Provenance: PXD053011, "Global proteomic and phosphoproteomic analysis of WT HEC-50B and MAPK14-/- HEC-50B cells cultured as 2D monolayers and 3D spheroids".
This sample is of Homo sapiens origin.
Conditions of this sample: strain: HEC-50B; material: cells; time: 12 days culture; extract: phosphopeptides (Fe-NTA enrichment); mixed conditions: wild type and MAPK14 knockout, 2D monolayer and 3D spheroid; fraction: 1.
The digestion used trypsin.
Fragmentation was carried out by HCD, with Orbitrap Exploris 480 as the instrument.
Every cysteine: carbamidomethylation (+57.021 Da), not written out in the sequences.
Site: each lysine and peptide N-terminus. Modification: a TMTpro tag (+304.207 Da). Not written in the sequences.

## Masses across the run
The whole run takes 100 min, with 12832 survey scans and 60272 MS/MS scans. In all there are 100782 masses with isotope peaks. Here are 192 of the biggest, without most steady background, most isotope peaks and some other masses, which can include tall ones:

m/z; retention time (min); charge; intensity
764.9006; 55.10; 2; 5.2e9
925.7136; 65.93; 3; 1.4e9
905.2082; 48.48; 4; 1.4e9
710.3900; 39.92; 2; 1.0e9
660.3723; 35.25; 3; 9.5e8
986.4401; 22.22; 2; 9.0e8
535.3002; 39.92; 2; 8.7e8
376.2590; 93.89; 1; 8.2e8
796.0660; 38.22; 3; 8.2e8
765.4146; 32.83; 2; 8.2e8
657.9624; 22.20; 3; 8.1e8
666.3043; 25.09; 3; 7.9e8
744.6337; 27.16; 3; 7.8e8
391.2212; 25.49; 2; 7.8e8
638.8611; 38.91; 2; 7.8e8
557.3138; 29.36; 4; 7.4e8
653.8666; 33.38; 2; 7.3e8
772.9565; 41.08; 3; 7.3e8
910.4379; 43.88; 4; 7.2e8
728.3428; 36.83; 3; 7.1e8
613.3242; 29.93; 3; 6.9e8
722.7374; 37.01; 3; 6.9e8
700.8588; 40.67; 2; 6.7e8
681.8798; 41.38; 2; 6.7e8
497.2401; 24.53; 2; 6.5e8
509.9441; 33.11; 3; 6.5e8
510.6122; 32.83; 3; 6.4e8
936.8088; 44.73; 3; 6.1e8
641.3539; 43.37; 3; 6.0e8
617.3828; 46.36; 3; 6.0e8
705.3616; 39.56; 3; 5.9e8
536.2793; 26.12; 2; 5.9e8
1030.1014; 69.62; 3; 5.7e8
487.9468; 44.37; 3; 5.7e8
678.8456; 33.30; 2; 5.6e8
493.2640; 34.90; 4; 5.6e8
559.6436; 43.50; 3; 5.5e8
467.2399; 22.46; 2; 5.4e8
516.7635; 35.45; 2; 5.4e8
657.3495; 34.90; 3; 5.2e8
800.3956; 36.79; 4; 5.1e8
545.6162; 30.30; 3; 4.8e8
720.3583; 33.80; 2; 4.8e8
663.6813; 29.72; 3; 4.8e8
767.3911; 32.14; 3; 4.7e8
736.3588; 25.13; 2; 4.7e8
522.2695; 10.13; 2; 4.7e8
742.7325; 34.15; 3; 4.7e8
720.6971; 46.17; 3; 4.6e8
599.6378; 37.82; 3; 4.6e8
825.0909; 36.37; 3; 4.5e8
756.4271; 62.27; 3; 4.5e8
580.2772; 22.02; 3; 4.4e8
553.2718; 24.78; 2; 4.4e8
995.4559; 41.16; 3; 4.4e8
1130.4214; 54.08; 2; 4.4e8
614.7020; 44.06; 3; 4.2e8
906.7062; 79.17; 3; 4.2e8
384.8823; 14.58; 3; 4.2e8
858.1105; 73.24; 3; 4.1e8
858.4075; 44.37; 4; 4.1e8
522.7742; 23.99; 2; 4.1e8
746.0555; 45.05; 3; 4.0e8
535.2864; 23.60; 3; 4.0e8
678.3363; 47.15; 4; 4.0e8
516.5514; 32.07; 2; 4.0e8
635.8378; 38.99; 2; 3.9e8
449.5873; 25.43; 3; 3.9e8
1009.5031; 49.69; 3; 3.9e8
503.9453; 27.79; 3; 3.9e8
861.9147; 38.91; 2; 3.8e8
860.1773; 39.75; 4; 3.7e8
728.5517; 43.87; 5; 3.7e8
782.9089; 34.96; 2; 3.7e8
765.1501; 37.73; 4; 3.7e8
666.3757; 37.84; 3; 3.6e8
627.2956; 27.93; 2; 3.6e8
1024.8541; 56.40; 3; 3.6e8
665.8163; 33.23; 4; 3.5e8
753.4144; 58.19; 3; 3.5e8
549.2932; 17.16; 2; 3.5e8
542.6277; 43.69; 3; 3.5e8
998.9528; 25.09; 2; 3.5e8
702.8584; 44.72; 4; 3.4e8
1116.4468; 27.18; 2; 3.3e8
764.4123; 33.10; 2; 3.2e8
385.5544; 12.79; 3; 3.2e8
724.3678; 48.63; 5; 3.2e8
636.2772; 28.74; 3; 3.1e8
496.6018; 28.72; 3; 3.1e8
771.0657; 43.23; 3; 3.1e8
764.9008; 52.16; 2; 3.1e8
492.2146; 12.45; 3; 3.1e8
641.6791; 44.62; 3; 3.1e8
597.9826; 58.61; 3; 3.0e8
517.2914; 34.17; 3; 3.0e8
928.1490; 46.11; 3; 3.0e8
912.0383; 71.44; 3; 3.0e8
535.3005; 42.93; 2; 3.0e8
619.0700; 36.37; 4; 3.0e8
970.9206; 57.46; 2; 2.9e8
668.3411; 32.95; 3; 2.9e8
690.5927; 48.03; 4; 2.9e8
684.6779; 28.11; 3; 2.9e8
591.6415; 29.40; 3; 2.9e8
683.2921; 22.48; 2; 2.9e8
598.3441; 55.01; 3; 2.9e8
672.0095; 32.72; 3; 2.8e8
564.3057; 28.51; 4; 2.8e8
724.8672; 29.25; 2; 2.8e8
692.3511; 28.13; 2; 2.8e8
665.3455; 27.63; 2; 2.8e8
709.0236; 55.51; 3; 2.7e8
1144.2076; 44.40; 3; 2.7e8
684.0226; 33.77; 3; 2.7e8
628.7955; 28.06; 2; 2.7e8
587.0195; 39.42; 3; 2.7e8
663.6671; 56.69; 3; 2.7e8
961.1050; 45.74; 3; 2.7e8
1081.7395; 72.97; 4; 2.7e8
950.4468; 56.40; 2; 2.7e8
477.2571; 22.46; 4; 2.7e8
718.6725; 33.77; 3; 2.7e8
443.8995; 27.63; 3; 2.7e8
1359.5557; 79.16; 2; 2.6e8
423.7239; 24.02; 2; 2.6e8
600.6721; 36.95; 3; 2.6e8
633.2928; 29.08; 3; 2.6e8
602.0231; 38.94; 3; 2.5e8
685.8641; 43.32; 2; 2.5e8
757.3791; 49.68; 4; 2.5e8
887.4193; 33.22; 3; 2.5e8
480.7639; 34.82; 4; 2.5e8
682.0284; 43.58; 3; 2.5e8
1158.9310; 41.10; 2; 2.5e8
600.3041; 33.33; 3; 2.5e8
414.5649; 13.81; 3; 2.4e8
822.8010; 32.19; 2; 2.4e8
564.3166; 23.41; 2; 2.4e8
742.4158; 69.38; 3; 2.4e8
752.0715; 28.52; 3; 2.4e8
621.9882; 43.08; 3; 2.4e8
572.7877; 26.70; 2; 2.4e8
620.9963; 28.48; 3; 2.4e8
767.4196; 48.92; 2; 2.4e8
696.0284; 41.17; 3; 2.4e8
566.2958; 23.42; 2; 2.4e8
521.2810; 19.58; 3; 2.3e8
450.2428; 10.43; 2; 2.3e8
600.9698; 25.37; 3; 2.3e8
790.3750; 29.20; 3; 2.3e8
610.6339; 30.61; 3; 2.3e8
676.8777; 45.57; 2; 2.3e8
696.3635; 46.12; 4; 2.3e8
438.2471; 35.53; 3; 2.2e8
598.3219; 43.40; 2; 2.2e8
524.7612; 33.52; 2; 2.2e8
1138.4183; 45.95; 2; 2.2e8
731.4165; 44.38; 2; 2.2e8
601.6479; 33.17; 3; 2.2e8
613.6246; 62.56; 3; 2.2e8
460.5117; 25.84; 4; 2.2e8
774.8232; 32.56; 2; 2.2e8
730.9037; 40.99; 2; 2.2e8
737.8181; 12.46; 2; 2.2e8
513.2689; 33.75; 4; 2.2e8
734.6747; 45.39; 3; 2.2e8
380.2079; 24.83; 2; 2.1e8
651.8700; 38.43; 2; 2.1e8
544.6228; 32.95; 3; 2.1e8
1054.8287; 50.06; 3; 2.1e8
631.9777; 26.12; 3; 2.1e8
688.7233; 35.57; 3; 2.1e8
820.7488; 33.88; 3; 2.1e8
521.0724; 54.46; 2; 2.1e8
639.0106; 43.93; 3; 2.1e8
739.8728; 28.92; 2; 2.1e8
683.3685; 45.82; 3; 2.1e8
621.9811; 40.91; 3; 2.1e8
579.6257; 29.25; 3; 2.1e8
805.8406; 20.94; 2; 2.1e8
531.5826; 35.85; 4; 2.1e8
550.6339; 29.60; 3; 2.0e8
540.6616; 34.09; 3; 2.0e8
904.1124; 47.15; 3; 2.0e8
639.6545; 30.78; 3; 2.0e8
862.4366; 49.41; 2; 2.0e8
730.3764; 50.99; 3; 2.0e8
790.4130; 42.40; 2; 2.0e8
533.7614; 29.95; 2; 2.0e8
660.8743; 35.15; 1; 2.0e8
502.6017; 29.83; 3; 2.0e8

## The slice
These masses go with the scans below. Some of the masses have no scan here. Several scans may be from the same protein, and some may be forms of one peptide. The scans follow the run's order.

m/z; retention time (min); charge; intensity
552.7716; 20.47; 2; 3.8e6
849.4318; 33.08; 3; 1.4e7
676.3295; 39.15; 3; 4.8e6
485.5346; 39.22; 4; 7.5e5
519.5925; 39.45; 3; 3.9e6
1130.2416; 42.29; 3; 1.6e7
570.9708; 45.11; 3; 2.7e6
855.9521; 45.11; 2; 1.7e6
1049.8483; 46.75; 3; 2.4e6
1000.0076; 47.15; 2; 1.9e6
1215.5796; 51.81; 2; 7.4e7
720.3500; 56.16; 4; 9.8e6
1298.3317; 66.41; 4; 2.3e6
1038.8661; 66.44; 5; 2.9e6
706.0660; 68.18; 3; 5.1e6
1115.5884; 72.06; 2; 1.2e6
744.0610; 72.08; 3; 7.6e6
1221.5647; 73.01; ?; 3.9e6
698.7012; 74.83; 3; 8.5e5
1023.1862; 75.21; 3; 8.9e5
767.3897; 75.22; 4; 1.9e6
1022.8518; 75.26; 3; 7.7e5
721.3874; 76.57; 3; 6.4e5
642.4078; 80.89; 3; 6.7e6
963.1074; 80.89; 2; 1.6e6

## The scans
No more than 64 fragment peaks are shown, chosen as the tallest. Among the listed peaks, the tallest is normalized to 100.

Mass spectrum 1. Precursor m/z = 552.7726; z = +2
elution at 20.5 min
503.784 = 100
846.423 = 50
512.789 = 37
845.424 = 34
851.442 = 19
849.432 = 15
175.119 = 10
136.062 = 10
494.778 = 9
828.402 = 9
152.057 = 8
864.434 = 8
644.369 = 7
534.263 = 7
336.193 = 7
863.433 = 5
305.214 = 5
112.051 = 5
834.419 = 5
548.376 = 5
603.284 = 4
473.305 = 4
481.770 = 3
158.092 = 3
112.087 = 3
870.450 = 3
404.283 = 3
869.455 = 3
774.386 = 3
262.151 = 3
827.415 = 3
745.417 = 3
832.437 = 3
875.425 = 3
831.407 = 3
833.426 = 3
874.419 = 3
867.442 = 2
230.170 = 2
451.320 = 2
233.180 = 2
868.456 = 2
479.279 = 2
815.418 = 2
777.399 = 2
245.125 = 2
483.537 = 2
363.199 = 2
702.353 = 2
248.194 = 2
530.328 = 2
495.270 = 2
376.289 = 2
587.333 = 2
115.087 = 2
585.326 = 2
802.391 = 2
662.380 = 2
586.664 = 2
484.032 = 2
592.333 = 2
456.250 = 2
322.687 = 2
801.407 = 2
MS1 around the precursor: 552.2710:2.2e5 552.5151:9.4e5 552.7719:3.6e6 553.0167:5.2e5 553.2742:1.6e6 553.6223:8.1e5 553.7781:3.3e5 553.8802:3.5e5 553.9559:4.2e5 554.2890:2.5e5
Sequences that fit:
- VS(+79.97)GNTSR (prob. 99%)
Annotated peaks: 503.784 [precursor-H3PO4²⁺], 175.119 [y1], 644.369 [b4-H3PO4], 534.263 [y5], 305.214 [whole tag], 603.284 [y6-H3PO4], 473.305 [b2-H3PO4], 158.092 [y1-NH3], 112.087 [imm(R-NH3)], 404.283 [b1], 262.151 [y2], 745.417 [b5-H3PO4], 245.125 [y2-NH3], 363.199 [y3], 530.328 [b3-H3PO4], 376.289 [a1]

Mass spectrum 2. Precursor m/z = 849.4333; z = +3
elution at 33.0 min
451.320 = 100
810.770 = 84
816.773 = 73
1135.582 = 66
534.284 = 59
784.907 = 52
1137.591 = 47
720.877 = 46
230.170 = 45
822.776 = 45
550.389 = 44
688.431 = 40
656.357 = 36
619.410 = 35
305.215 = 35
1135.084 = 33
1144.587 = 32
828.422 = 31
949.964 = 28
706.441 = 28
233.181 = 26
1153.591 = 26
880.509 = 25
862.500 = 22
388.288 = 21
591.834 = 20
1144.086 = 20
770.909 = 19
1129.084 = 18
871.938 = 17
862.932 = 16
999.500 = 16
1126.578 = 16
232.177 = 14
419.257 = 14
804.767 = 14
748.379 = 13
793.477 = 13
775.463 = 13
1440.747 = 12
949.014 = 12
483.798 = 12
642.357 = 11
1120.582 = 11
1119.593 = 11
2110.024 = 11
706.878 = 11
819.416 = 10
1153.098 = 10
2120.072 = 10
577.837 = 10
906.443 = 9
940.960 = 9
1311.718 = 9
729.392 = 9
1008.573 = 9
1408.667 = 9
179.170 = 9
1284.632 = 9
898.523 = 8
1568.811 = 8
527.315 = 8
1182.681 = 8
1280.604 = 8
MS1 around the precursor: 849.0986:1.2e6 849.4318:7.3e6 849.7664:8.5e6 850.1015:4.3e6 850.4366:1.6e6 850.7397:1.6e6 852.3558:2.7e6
Sequences that fit:
- NDKSEEEQSSSS(+79.97)VK (prob. 95%)
Annotated peaks: 451.320 [y1], 816.773 [precursor-H3PO4³⁺], 534.284 [b2], 784.907 [b8²⁺], 720.877 [b7²⁺], 550.389 [y2], 656.357 [b6²⁺], 619.410 [y3-H3PO4], 305.215 [whole tag], 828.422 [b9²⁺], 949.964 [b12-H3PO4²⁺], 706.441 [y4-H3PO4], 880.509 [y6-H3PO4], 591.834 [b5²⁺], 871.938 [b10²⁺], 862.932 [b10-H2O²⁺], 999.500 [b13-H3PO4²⁺], 419.257 [b1], 793.477 [y5-H3PO4], 1440.747 [b7], 483.798 [b3²⁺], 2110.024 [y13-H2O], 819.416 [b9-H2O²⁺], 906.443 [b11-H2O²⁺], 1008.573 [y7-H3PO4], 1568.811 [b8], 527.315 [b4²⁺]

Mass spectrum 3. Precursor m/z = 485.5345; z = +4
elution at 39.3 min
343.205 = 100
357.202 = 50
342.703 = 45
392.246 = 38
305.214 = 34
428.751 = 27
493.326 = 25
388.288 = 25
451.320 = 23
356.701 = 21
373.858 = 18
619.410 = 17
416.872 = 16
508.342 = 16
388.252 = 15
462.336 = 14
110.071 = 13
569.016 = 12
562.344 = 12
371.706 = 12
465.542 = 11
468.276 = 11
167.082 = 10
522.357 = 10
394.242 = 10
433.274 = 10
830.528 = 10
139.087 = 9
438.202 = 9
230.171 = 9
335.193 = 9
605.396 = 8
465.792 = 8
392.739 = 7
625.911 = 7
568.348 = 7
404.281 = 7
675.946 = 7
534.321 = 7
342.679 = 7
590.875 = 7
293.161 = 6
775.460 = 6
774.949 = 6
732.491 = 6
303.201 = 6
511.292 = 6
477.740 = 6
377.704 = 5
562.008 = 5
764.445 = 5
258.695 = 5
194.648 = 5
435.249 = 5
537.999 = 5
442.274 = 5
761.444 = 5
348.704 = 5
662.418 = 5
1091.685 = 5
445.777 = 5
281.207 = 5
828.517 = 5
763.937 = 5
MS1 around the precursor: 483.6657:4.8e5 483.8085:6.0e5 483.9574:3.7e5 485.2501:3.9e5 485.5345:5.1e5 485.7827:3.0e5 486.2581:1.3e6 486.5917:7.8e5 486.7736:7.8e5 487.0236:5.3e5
Sequences that fit:
- QTPRS(+79.97)PRLPAK (prob. 99%)
Annotated peaks: 305.214 [whole tag], 428.751 [b5-H3PO4²⁺], 493.326 [y6²⁺], 451.320 [y1], 619.410 [y3], 522.357 [y2], 394.242 [b4²⁺], 433.274 [b1], 534.321 [b2], 732.491 [y4], 477.740 [b5²⁺]

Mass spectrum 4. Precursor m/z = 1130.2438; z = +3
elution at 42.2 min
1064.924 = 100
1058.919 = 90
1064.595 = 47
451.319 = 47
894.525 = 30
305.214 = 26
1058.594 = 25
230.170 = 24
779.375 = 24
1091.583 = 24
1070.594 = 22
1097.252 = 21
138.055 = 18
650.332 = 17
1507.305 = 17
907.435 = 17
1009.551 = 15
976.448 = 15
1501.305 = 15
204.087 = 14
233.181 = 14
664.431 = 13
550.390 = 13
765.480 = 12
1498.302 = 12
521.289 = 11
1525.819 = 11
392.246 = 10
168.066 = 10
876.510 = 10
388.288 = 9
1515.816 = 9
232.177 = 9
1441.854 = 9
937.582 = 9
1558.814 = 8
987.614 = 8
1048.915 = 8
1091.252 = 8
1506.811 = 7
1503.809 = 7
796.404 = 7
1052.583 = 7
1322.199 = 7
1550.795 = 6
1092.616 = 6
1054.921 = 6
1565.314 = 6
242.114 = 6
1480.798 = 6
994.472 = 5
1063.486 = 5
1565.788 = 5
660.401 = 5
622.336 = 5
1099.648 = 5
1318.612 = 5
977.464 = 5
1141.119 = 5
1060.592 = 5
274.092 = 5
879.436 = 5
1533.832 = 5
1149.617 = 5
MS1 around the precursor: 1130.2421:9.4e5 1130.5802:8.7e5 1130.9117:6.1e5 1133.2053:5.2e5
Sequences that fit:
- SEEEQSS(+79.97)S(+79.97)SVKKDETNVK isolated at M+1 (prob. 35%)
- SEEEQSS(+79.97)SS(+79.97)VKKDETNVK isolated at M+1 (prob. 25%)
- SEEEQSSS(+79.97)S(+79.97)VKKDETNVK isolated at M+1 (prob. 20%)
- SEEEQS(+79.97)SS(+79.97)SVKKDETNVK isolated at M+1 (prob. 5%)
Same sequence; the site is what is uncertain.
Annotated peaks (first sequence): 451.319 [y1], 894.525 [y5], 305.214 [whole tag], 779.375 [b4], 1097.252 [precursor-H3PO4³⁺], 650.332 [b3], 907.435 [b5], 1009.551 [y6], 976.448 [b6-H2O], 664.431 [y3], 550.390 [y2], 765.480 [y4], 521.289 [b2], 392.246 [b1], 876.510 [y5-H2O], 1441.854 [y7], 937.582 [y8²⁺], 994.472 [b6], 1063.486 [b7-H3PO4], 622.336 [a3], 879.436 [a5]

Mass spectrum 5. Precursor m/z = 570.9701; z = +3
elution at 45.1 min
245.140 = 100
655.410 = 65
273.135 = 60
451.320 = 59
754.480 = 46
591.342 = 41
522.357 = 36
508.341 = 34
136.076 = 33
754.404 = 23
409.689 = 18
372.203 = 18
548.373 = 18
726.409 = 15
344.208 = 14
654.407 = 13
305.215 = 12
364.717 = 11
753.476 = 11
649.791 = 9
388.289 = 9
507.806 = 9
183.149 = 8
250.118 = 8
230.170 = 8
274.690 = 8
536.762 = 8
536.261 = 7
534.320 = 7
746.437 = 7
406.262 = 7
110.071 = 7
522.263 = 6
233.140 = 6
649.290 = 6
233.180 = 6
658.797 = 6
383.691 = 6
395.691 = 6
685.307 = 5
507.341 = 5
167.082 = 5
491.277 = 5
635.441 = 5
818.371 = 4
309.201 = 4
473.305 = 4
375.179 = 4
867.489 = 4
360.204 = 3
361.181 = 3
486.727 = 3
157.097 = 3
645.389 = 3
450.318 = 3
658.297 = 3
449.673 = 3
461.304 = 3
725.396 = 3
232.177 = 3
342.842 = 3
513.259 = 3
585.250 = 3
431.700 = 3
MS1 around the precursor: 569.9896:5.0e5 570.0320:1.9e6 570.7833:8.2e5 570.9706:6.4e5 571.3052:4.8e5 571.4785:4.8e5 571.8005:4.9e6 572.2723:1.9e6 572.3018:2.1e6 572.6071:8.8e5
Sequences that fit:
- TQGYLES(+79.97)PK (prob. 99%)
Annotated peaks: 451.320 [y1], 591.342 [b3], 136.076 [imm(Y)], 754.404 [b4], 548.373 [y2], 726.409 [a4], 305.215 [whole tag], 274.690 [y2²⁺], 534.320 [b2], 746.437 [y4-H3PO4], 406.262 [b1], 309.201 [y3-H3PO4²⁺], 867.489 [b5]

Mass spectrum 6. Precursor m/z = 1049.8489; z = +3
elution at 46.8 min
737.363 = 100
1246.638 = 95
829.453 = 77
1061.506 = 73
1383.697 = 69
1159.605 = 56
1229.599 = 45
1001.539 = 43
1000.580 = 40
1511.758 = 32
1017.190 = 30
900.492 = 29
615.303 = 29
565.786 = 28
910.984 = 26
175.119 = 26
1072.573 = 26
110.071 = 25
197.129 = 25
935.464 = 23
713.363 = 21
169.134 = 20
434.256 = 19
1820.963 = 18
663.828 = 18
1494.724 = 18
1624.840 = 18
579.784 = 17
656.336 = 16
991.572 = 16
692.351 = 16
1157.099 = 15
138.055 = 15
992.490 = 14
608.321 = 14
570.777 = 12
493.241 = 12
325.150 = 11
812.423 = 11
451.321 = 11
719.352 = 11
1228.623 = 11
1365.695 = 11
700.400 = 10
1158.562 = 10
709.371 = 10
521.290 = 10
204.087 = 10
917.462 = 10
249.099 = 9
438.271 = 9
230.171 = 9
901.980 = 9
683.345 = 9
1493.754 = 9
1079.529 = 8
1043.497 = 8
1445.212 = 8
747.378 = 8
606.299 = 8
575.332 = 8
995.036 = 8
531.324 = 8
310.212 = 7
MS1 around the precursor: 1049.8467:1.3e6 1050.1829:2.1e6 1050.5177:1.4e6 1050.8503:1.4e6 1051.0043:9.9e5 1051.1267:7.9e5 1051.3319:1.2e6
Sequences that fit:
- ESSEPTGS(+79.97)PAPVIQHSSATAPSNGLSVR (prob. 99%)
Annotated peaks: 737.363 [b4], 1246.638 [y13], 829.453 [y8], 1061.506 [b8-H3PO4], 1383.697 [y14], 1159.605 [y12], 1229.599 [b10-H3PO4], 1001.539 [y10], 1511.758 [y15], 1017.190 [precursor-H3PO4³⁺], 900.492 [y9], 910.984 [y18²⁺], 175.119 [y1], 1072.573 [y11], 110.071 [imm(H)], 197.129 [internal PV], 935.464 [b6], 169.134 [internal PV-CO], 434.256 [b1], 1820.963 [y18], 1494.724 [y15-NH3], 1624.840 [y16], 692.351 [y14²⁺], 1157.099 [y24-H3PO4²⁺], 992.490 [b7], 608.321 [b3], 812.423 [y8-NH3], 719.352 [b4-H2O], 1228.623 [y13-H2O], 1365.695 [y14-H2O], 1158.562 [b9-H3PO4], 709.371 [a4], 521.290 [b2], 917.462 [b6-H2O], 438.271 [internal PVIQ], 901.980 [y18-H2O²⁺], 683.345 [y14-H2O²⁺], 1493.754 [y15-H2O], 747.378 [y15-H2O²⁺], 575.332 [internal PVIQH], 995.036 [y20²⁺], 531.324 [y5], 310.212 [internal PVI]

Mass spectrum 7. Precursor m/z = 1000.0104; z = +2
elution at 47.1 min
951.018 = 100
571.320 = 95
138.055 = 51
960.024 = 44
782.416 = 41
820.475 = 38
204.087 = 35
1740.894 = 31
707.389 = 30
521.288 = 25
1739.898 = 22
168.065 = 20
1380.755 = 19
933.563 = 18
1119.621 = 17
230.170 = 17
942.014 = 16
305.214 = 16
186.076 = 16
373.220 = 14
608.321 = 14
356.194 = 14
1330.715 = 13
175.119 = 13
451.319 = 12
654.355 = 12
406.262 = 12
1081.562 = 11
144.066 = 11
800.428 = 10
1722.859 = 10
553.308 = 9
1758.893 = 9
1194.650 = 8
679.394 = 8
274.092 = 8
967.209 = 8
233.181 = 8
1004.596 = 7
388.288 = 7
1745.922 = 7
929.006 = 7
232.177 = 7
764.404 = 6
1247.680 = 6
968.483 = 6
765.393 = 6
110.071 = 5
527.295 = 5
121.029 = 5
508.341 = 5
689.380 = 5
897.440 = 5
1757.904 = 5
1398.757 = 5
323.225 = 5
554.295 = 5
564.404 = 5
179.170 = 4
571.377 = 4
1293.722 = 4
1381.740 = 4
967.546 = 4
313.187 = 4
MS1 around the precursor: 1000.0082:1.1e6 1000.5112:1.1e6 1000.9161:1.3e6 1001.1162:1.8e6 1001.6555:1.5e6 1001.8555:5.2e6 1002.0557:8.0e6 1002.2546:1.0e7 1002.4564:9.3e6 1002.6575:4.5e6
Sequences that fit:
- TDSVIIADQT(+79.97)PTPTR (prob. 99%)
Annotated peaks: 951.018 [precursor-H3PO4²⁺], 571.320 [y5], 782.416 [y7-H3PO4], 820.475 [b5], 707.389 [b4], 521.288 [b2], 1380.755 [y13-H3PO4], 933.563 [b6], 1119.621 [b8], 305.214 [whole tag], 373.220 [y3], 608.321 [b3], 356.194 [y3-NH3], 1330.715 [b10-H3PO4], 175.119 [y1], 654.355 [y6-H3PO4], 406.262 [b1], 1081.562 [y10-H3PO4], 553.308 [y5-H2O], 1194.650 [y11-H3PO4], 679.394 [a4], 1004.596 [b7], 1247.680 [b9], 968.483 [y9-H3PO4], 689.380 [b4-H2O], 897.440 [y8-H3PO4], 554.295 [y5-NH3], 1293.722 [y12-H3PO4]

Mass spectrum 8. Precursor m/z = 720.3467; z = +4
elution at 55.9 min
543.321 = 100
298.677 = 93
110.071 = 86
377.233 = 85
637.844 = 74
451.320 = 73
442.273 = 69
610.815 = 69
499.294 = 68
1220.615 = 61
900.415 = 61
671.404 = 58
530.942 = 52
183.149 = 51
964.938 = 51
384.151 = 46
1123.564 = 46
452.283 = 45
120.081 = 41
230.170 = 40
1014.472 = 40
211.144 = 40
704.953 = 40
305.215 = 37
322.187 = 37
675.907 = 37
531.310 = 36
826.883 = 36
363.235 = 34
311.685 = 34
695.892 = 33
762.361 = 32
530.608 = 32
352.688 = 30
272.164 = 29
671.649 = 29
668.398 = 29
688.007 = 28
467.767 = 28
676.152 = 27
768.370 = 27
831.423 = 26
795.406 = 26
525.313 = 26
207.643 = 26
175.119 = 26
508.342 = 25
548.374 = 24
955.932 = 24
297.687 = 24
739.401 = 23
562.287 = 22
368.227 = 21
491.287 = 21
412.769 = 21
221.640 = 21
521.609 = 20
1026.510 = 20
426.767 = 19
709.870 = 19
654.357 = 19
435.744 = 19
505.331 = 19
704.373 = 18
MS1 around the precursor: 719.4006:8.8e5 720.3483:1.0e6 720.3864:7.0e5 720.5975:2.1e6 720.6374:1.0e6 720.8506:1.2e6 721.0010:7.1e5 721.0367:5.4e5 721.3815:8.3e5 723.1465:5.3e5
Sequences that fit:
- HTPLVEFEEEESDKRES(+79.97)E (prob. 70%)
- HTPLVEFEEEES(+79.97)DKRESE (prob. 20%)
Same sequence; the site is what is uncertain.
Annotated peaks (first sequence): 543.321 [b2], 110.071 [imm(H)], 377.233 [b4²⁺], 442.273 [b1], 900.415 [y12-H3PO4²⁺], 964.938 [y13-H3PO4²⁺], 120.081 [imm(F)], 1014.472 [y14-H3PO4²⁺], 305.215 [whole tag], 826.883 [y11-H3PO4²⁺], 311.685 [b3-H2O²⁺], 762.361 [y10-H3PO4²⁺], 272.164 [b2²⁺], 467.767 [y5-H3PO4²⁺], 525.313 [b2-H2O], 368.227 [b4-H2O²⁺], 491.287 [b6²⁺], 221.640 [b1²⁺], 426.767 [b5²⁺]

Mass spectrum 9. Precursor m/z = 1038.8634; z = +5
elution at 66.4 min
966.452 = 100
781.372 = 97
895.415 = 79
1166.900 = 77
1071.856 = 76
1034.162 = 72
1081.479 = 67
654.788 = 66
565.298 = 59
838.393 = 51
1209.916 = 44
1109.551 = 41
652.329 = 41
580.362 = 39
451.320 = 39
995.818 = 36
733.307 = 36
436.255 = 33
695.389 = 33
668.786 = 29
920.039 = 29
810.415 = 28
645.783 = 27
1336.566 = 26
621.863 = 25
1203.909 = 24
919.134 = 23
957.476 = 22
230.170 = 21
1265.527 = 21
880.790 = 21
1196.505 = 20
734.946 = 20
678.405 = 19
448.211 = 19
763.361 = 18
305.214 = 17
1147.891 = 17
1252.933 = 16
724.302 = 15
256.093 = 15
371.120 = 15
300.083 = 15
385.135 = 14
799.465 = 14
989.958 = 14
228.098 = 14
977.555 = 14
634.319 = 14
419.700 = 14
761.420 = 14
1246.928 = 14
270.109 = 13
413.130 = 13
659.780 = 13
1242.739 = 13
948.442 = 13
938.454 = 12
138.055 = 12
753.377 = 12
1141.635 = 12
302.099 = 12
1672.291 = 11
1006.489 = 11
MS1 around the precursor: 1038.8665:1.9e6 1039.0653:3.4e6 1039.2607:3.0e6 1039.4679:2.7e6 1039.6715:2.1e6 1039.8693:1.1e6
Sequences that fit:
- MESEGGADDS(+79.97)AEEGDLLDDDDNEDRGDDQLELIKDDEK (prob. 99%)
Annotated peaks: 966.452 [b7], 781.372 [b4], 895.415 [b6], 1166.900 [y25³⁺], 1071.856 [y22³⁺], 1034.162 [y21³⁺], 1081.479 [b8], 565.298 [b2], 838.393 [b5], 1209.916 [y26³⁺], 1109.551 [y23³⁺], 652.329 [b3], 580.362 [y2], 451.320 [y1], 995.818 [y20³⁺], 436.255 [b1], 695.389 [y3], 920.039 [y10²⁺], 810.415 [y4], 1336.566 [b11-H3PO4], 621.863 [y5²⁺], 919.134 [y18³⁺], 957.476 [y19³⁺], 1265.527 [b10-H3PO4], 880.790 [y17³⁺], 1196.505 [b9], 734.946 [y7²⁺], 678.405 [y6²⁺], 763.361 [b4-H2O], 305.214 [whole tag], 1147.891 [y24³⁺], 1252.933 [y27³⁺], 799.465 [y8²⁺], 977.555 [y11²⁺], 634.319 [b3-H2O], 761.420 [y14³⁺], 948.442 [b7-H2O], 938.454 [a7], 753.377 [a4], 1141.635 [y14²⁺], 302.099 [internal ADD]

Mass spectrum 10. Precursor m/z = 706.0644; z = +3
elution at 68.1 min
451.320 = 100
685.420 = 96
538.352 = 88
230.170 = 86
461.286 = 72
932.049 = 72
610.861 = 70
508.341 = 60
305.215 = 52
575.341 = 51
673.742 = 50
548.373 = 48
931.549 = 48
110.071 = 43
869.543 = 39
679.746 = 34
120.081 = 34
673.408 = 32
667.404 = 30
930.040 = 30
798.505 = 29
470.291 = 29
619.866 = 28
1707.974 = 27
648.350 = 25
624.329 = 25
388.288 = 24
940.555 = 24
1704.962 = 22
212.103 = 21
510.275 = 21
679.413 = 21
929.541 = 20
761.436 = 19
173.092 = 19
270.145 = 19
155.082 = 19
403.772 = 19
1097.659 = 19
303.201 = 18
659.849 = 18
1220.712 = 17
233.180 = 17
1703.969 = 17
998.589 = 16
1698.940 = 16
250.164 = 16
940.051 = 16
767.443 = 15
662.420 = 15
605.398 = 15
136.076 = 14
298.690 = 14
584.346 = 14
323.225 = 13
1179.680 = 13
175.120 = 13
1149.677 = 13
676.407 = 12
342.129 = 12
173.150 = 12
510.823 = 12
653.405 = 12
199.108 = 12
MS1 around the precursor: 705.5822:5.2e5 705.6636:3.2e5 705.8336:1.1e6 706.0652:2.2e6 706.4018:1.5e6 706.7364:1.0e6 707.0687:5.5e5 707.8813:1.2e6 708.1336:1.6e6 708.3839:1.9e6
Sequences that fit:
- KS(+79.97)DVEAIFSK (prob. 99%)
Annotated peaks: 451.320 [y1], 685.420 [y3], 538.352 [y2], 461.286 [b3-H3PO4²⁺], 610.861 [b6-H3PO4²⁺], 305.215 [whole tag], 575.341 [b5-H3PO4²⁺], 673.742 [precursor-H3PO4³⁺ iso1], 869.543 [y5], 120.081 [imm(F)], 673.408 [precursor-H3PO4³⁺], 667.404 [y3-H2O], 798.505 [y4], 624.329 [b5²⁺], 510.275 [b3²⁺], 403.772 [b2-H3PO4²⁺], 1097.659 [y7], 659.849 [b6²⁺], 1220.712 [b6-H3PO4], 998.589 [y6], 1149.677 [b5-H3PO4], 510.823 [b4-H3PO4²⁺]

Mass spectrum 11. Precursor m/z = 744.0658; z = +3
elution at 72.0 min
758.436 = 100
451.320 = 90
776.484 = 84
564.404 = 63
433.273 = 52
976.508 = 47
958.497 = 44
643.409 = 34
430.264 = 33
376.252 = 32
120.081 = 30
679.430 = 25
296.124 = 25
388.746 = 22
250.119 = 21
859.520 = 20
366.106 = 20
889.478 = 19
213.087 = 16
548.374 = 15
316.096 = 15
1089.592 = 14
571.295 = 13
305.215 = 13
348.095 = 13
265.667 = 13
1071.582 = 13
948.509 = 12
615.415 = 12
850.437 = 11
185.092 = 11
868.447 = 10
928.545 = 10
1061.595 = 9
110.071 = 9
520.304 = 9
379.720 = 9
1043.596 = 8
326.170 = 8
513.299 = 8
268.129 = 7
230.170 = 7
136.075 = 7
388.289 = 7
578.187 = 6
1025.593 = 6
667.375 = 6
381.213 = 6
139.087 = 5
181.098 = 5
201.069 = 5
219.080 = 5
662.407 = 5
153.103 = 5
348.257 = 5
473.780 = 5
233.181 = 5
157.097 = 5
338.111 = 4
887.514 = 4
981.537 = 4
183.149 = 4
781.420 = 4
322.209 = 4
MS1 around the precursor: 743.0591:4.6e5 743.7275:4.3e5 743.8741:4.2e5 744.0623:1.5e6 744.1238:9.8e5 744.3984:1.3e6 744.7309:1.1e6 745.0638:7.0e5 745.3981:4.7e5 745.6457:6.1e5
Sequences that fit:
- AGPLDMSLPST(+79.97)PDIK (prob. 95%)
Annotated peaks: 758.436 [b5], 451.320 [y1], 776.484 [y4], 564.404 [y2], 433.273 [b2], 976.508 [b7], 958.497 [b7-H2O], 643.409 [b4], 430.264 [y5-H3PO4²⁺], 376.252 [b1], 679.430 [y3], 388.746 [y4²⁺], 859.520 [y5-H3PO4], 366.106 [internal PST(+79.97)], 889.478 [b6], 213.087 [internal PD], 1089.592 [b8], 571.295 [y7²⁺], 305.215 [whole tag], 348.095 [internal PST(+79.97)-H2O], 1071.582 [b8-H2O], 948.509 [a7], 615.415 [a4], 185.092 [internal PS], 1061.595 [a8], 1043.596 [y7-H3PO4], 326.170 [internal PLD], 578.187 [internal PST(+79.97)PD], 201.069 [internal MS-H2O], 219.080 [internal MS], 662.407 [y3-NH3], 348.257 [a1], 473.780 [y6-H3PO4²⁺], 157.097 [internal PS-CO]

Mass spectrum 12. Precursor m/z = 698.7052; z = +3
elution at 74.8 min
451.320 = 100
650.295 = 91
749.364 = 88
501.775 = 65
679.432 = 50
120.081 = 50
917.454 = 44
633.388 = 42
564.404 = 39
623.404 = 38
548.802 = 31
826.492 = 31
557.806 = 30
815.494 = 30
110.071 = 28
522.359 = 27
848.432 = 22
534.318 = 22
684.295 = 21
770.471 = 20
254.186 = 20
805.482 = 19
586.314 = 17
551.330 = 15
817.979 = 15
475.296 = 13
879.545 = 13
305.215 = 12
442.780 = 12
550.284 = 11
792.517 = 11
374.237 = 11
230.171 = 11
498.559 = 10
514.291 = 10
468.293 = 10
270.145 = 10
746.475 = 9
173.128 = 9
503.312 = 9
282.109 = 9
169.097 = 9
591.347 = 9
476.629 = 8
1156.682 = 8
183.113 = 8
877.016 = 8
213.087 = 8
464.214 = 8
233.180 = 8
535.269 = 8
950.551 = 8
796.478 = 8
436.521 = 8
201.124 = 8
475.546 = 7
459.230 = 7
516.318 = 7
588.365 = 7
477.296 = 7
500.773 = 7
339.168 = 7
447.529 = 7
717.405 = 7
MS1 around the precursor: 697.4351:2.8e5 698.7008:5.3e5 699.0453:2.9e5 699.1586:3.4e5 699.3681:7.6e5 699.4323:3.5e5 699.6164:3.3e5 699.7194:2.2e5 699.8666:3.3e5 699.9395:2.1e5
Sequences that fit:
- DDDVVS(+79.97)LSSLDLK (prob. 85%)
Annotated peaks: 451.320 [y1], 650.295 [b3], 749.364 [b4], 679.432 [y3], 917.454 [b6-H3PO4], 564.404 [y2], 848.432 [b5], 879.545 [y5], 305.215 [whole tag], 792.517 [y4], 535.269 [b2]

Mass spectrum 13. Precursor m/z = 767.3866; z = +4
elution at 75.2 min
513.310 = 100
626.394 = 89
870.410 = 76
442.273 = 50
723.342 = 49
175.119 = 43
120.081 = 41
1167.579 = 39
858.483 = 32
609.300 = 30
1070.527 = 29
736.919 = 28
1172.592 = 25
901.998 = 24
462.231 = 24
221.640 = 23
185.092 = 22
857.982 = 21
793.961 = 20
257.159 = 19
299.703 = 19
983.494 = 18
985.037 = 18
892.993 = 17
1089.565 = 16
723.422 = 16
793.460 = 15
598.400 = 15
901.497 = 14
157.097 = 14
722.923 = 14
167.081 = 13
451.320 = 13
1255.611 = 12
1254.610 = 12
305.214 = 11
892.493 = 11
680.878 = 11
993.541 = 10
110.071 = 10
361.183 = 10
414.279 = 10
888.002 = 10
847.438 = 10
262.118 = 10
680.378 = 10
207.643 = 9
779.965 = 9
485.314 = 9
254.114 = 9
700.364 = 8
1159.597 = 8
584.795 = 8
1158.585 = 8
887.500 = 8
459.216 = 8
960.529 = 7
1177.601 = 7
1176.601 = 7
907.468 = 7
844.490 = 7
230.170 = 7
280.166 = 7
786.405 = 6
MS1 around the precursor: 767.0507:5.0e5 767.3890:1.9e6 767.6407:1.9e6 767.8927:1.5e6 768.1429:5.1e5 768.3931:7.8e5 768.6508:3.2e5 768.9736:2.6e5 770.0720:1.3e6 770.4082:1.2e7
Sequences that fit:
- HAIPS(+79.97)AERGPGLLESPSIFNFTADR (prob. 99%)
Annotated peaks: 513.310 [b2], 626.394 [b3], 870.410 [y7], 442.273 [b1], 723.342 [y6], 175.119 [y1], 120.081 [imm(F)], 1167.579 [y10], 858.483 [b14-H3PO4²⁺ iso1], 609.300 [y5], 1070.527 [y9], 736.919 [b12-H3PO4²⁺], 901.998 [b15-H3PO4²⁺ iso1], 462.231 [y4], 221.640 [b1²⁺], 185.092 [internal SP], 857.982 [b14-H3PO4²⁺], 793.961 [b13-H3PO4²⁺ iso1], 257.159 [b2²⁺], 983.494 [y8], 793.460 [b13-H3PO4²⁺], 598.400 [a3], 901.497 [b15-H3PO4²⁺], 157.097 [internal SP-CO], 167.081 [internal SP-H2O], 1255.611 [y11 iso1], 1254.610 [y11], 305.214 [whole tag], 680.878 [b11-H3PO4²⁺ iso1], 993.541 [b17-H3PO4²⁺], 110.071 [imm(H)], 361.183 [y3], 414.279 [a1], 262.118 [internal FN], 680.378 [b11-H3PO4²⁺], 485.314 [a2]

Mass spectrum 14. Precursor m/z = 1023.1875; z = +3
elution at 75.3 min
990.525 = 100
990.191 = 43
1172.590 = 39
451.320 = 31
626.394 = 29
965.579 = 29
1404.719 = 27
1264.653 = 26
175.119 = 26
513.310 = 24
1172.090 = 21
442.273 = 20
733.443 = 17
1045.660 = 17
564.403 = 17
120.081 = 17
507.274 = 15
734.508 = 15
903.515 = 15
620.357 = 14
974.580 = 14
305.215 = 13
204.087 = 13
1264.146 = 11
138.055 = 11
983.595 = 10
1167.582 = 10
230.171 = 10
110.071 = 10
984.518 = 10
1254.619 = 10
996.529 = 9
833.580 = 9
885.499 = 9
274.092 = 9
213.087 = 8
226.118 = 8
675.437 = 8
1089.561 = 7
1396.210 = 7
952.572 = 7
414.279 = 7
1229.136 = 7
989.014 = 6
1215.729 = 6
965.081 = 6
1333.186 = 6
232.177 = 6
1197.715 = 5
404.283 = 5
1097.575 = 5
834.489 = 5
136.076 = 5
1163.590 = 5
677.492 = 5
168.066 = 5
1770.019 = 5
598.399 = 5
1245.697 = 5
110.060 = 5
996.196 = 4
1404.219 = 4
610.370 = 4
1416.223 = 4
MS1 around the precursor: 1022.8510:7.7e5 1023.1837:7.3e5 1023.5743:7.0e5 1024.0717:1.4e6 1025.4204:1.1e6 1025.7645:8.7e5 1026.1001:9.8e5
Sequences that fit:
- HAIPS(+79.97)AERGPGLLESPSIFNFTADR isolated at M+1 (prob. 85%)
Annotated peaks: 990.525 [precursor-H3PO4³⁺ iso1], 990.191 [precursor-H3PO4³⁺], 1172.590 [y22-H3PO4²⁺ iso1], 626.394 [b3], 1264.653 [y24-H3PO4²⁺ iso1], 175.119 [y1], 513.310 [b2], 1172.090 [y22-H3PO4²⁺], 442.273 [b1], 120.081 [imm(F)], 305.215 [whole tag], 1264.146 [y24-H3PO4²⁺], 1167.582 [y10], 110.071 [imm(H)], 1254.619 [y11], 414.279 [a1], 989.014 [y18²⁺], 1163.590 [b19-H2O²⁺], 598.399 [a3]

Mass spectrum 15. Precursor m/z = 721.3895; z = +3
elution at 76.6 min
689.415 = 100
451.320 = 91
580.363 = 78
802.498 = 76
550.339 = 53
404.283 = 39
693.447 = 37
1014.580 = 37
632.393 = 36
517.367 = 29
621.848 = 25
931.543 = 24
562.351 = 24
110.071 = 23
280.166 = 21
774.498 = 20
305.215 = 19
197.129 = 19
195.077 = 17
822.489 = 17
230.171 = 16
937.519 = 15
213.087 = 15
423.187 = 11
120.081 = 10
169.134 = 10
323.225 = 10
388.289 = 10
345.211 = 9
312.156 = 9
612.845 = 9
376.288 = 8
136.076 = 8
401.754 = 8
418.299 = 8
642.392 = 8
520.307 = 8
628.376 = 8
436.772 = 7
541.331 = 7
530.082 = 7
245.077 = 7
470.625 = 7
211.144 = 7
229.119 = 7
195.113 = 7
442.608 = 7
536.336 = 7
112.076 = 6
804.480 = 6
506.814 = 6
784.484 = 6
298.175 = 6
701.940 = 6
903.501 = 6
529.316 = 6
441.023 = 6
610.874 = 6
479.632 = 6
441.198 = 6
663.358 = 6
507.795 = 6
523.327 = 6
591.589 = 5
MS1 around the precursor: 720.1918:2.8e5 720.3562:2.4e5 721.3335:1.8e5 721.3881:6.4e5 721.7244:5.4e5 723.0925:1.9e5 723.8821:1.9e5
Sequences that fit:
- VIDGLET(+79.97)LDELEK (prob. 99%)
Annotated peaks: 689.415 [b4], 451.320 [y1], 580.363 [y2], 802.498 [b5], 404.283 [b1], 693.447 [y3], 1014.580 [b7-H3PO4], 632.393 [b3], 517.367 [b2], 931.543 [b6], 562.351 [y2-H2O], 305.215 [whole tag], 822.489 [y4], 937.519 [y5], 376.288 [a1], 245.077 [internal DE], 229.119 [internal ID], 804.480 [y4-H2O], 784.484 [b5-H2O]

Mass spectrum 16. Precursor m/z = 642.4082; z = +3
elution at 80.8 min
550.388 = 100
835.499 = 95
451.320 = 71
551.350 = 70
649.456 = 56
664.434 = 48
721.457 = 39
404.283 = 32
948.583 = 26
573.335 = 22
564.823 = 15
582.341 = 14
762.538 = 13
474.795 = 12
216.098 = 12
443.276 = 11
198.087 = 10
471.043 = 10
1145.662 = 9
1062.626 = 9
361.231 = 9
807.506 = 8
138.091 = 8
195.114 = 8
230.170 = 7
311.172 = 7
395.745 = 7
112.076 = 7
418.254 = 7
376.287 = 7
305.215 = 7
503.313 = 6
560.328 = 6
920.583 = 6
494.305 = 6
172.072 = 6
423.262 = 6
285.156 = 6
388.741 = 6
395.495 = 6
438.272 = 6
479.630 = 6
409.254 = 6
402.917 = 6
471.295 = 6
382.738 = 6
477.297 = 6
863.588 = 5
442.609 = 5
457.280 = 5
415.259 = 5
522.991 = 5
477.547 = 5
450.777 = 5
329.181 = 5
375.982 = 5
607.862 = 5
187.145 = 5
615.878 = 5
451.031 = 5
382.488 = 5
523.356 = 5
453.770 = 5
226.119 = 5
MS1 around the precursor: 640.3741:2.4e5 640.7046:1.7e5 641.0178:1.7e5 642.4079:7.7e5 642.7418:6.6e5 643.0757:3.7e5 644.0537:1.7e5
Sequences that fit:
- VFIGNLNTLVVK (prob. 99%)
Annotated peaks: 550.388 [y2], 835.499 [b5], 451.320 [y1], 551.350 [b2], 649.456 [y3], 664.434 [b3], 721.457 [b4], 404.283 [b1], 948.583 [b6], 762.538 [y4], 216.098 [internal NT], 198.087 [internal NT-H2O], 1145.662 [b8-H2O], 1062.626 [b7], 807.506 [a5], 311.172 [internal LNT-H2O], 376.287 [a1], 305.215 [whole tag], 920.583 [a6], 172.072 [internal GN], 285.156 [internal IGN], 863.588 [y5], 329.181 [internal LNT], 523.356 [a2]

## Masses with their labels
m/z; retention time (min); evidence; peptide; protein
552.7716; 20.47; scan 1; VS(+79.97)GNTSR; HNRNPC
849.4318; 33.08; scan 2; NDKSEEEQSSSS(+79.97)VK; HNRNPC
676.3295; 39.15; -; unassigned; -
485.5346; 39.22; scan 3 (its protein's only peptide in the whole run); QTPRS(+79.97)PRLPAK; C2CD4C (rests on one peptide)
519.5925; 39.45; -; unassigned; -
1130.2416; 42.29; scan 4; SEEEQSS(+79.97)S(+79.97)SVKKDETNVK isolated at M+1 (site uncertain); HNRNPC
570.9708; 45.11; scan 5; TQGYLES(+79.97)PK; ATF7
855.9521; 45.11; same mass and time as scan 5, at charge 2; TQGYLES(+79.97)PK; ATF7
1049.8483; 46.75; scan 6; ESSEPTGS(+79.97)PAPVIQHSSATAPSNGLSVR; ATF7
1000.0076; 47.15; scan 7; TDSVIIADQT(+79.97)PTPTR; ATF7
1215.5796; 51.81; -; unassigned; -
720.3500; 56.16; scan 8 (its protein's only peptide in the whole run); HTPLVEFEEEESDKRES(+79.97)E (site uncertain); MCCC1 (rests on one peptide)
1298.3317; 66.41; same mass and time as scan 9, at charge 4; MESEGGADDS(+79.97)AEEGDLLDDDDNEDRGDDQLELIKDDEK; HNRNPC
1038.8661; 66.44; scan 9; MESEGGADDS(+79.97)AEEGDLLDDDDNEDRGDDQLELIKDDEK; HNRNPC
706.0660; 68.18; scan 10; KS(+79.97)DVEAIFSK; HNRNPC (or a close relative)
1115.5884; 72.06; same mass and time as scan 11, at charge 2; AGPLDMSLPST(+79.97)PDIK; ATF7
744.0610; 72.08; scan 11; AGPLDMSLPST(+79.97)PDIK; ATF7
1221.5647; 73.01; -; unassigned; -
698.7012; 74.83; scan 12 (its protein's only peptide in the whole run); DDDVVS(+79.97)LSSLDLK; NET1 (rests on one peptide)
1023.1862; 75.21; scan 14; HAIPS(+79.97)AERGPGLLESPSIFNFTADR isolated at M+1; LARP4B
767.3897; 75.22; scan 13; HAIPS(+79.97)AERGPGLLESPSIFNFTADR; LARP4B
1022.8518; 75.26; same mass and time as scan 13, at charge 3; HAIPS(+79.97)AERGPGLLESPSIFNFTADR; LARP4B
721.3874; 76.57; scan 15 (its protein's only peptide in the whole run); VIDGLET(+79.97)LDELEK; PPIL3 (rests on one peptide)
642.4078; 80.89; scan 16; VFIGNLNTLVVK; HNRNPC (or a close relative)
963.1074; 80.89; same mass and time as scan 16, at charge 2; VFIGNLNTLVVK; HNRNPC (or a close relative)

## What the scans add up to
- Scans 1, 2, 4, 9, 10 and 16: 6 peptides of Heterogeneous nuclear ribonucleoproteins C1/C2 (HNRNPC, P07910). These scans cover residues 18-39, 161-167 and 230-288 of its 306 residues. 2 of the peptides could also come from a close relative.
- Scans 5, 6, 7 and 11: 4 peptides of Cyclic AMP-dependent transcription factor ATF-7 (ATF7, P17544). These scans cover residues 42-56, 91-105 and 407-443 of its 483 residues.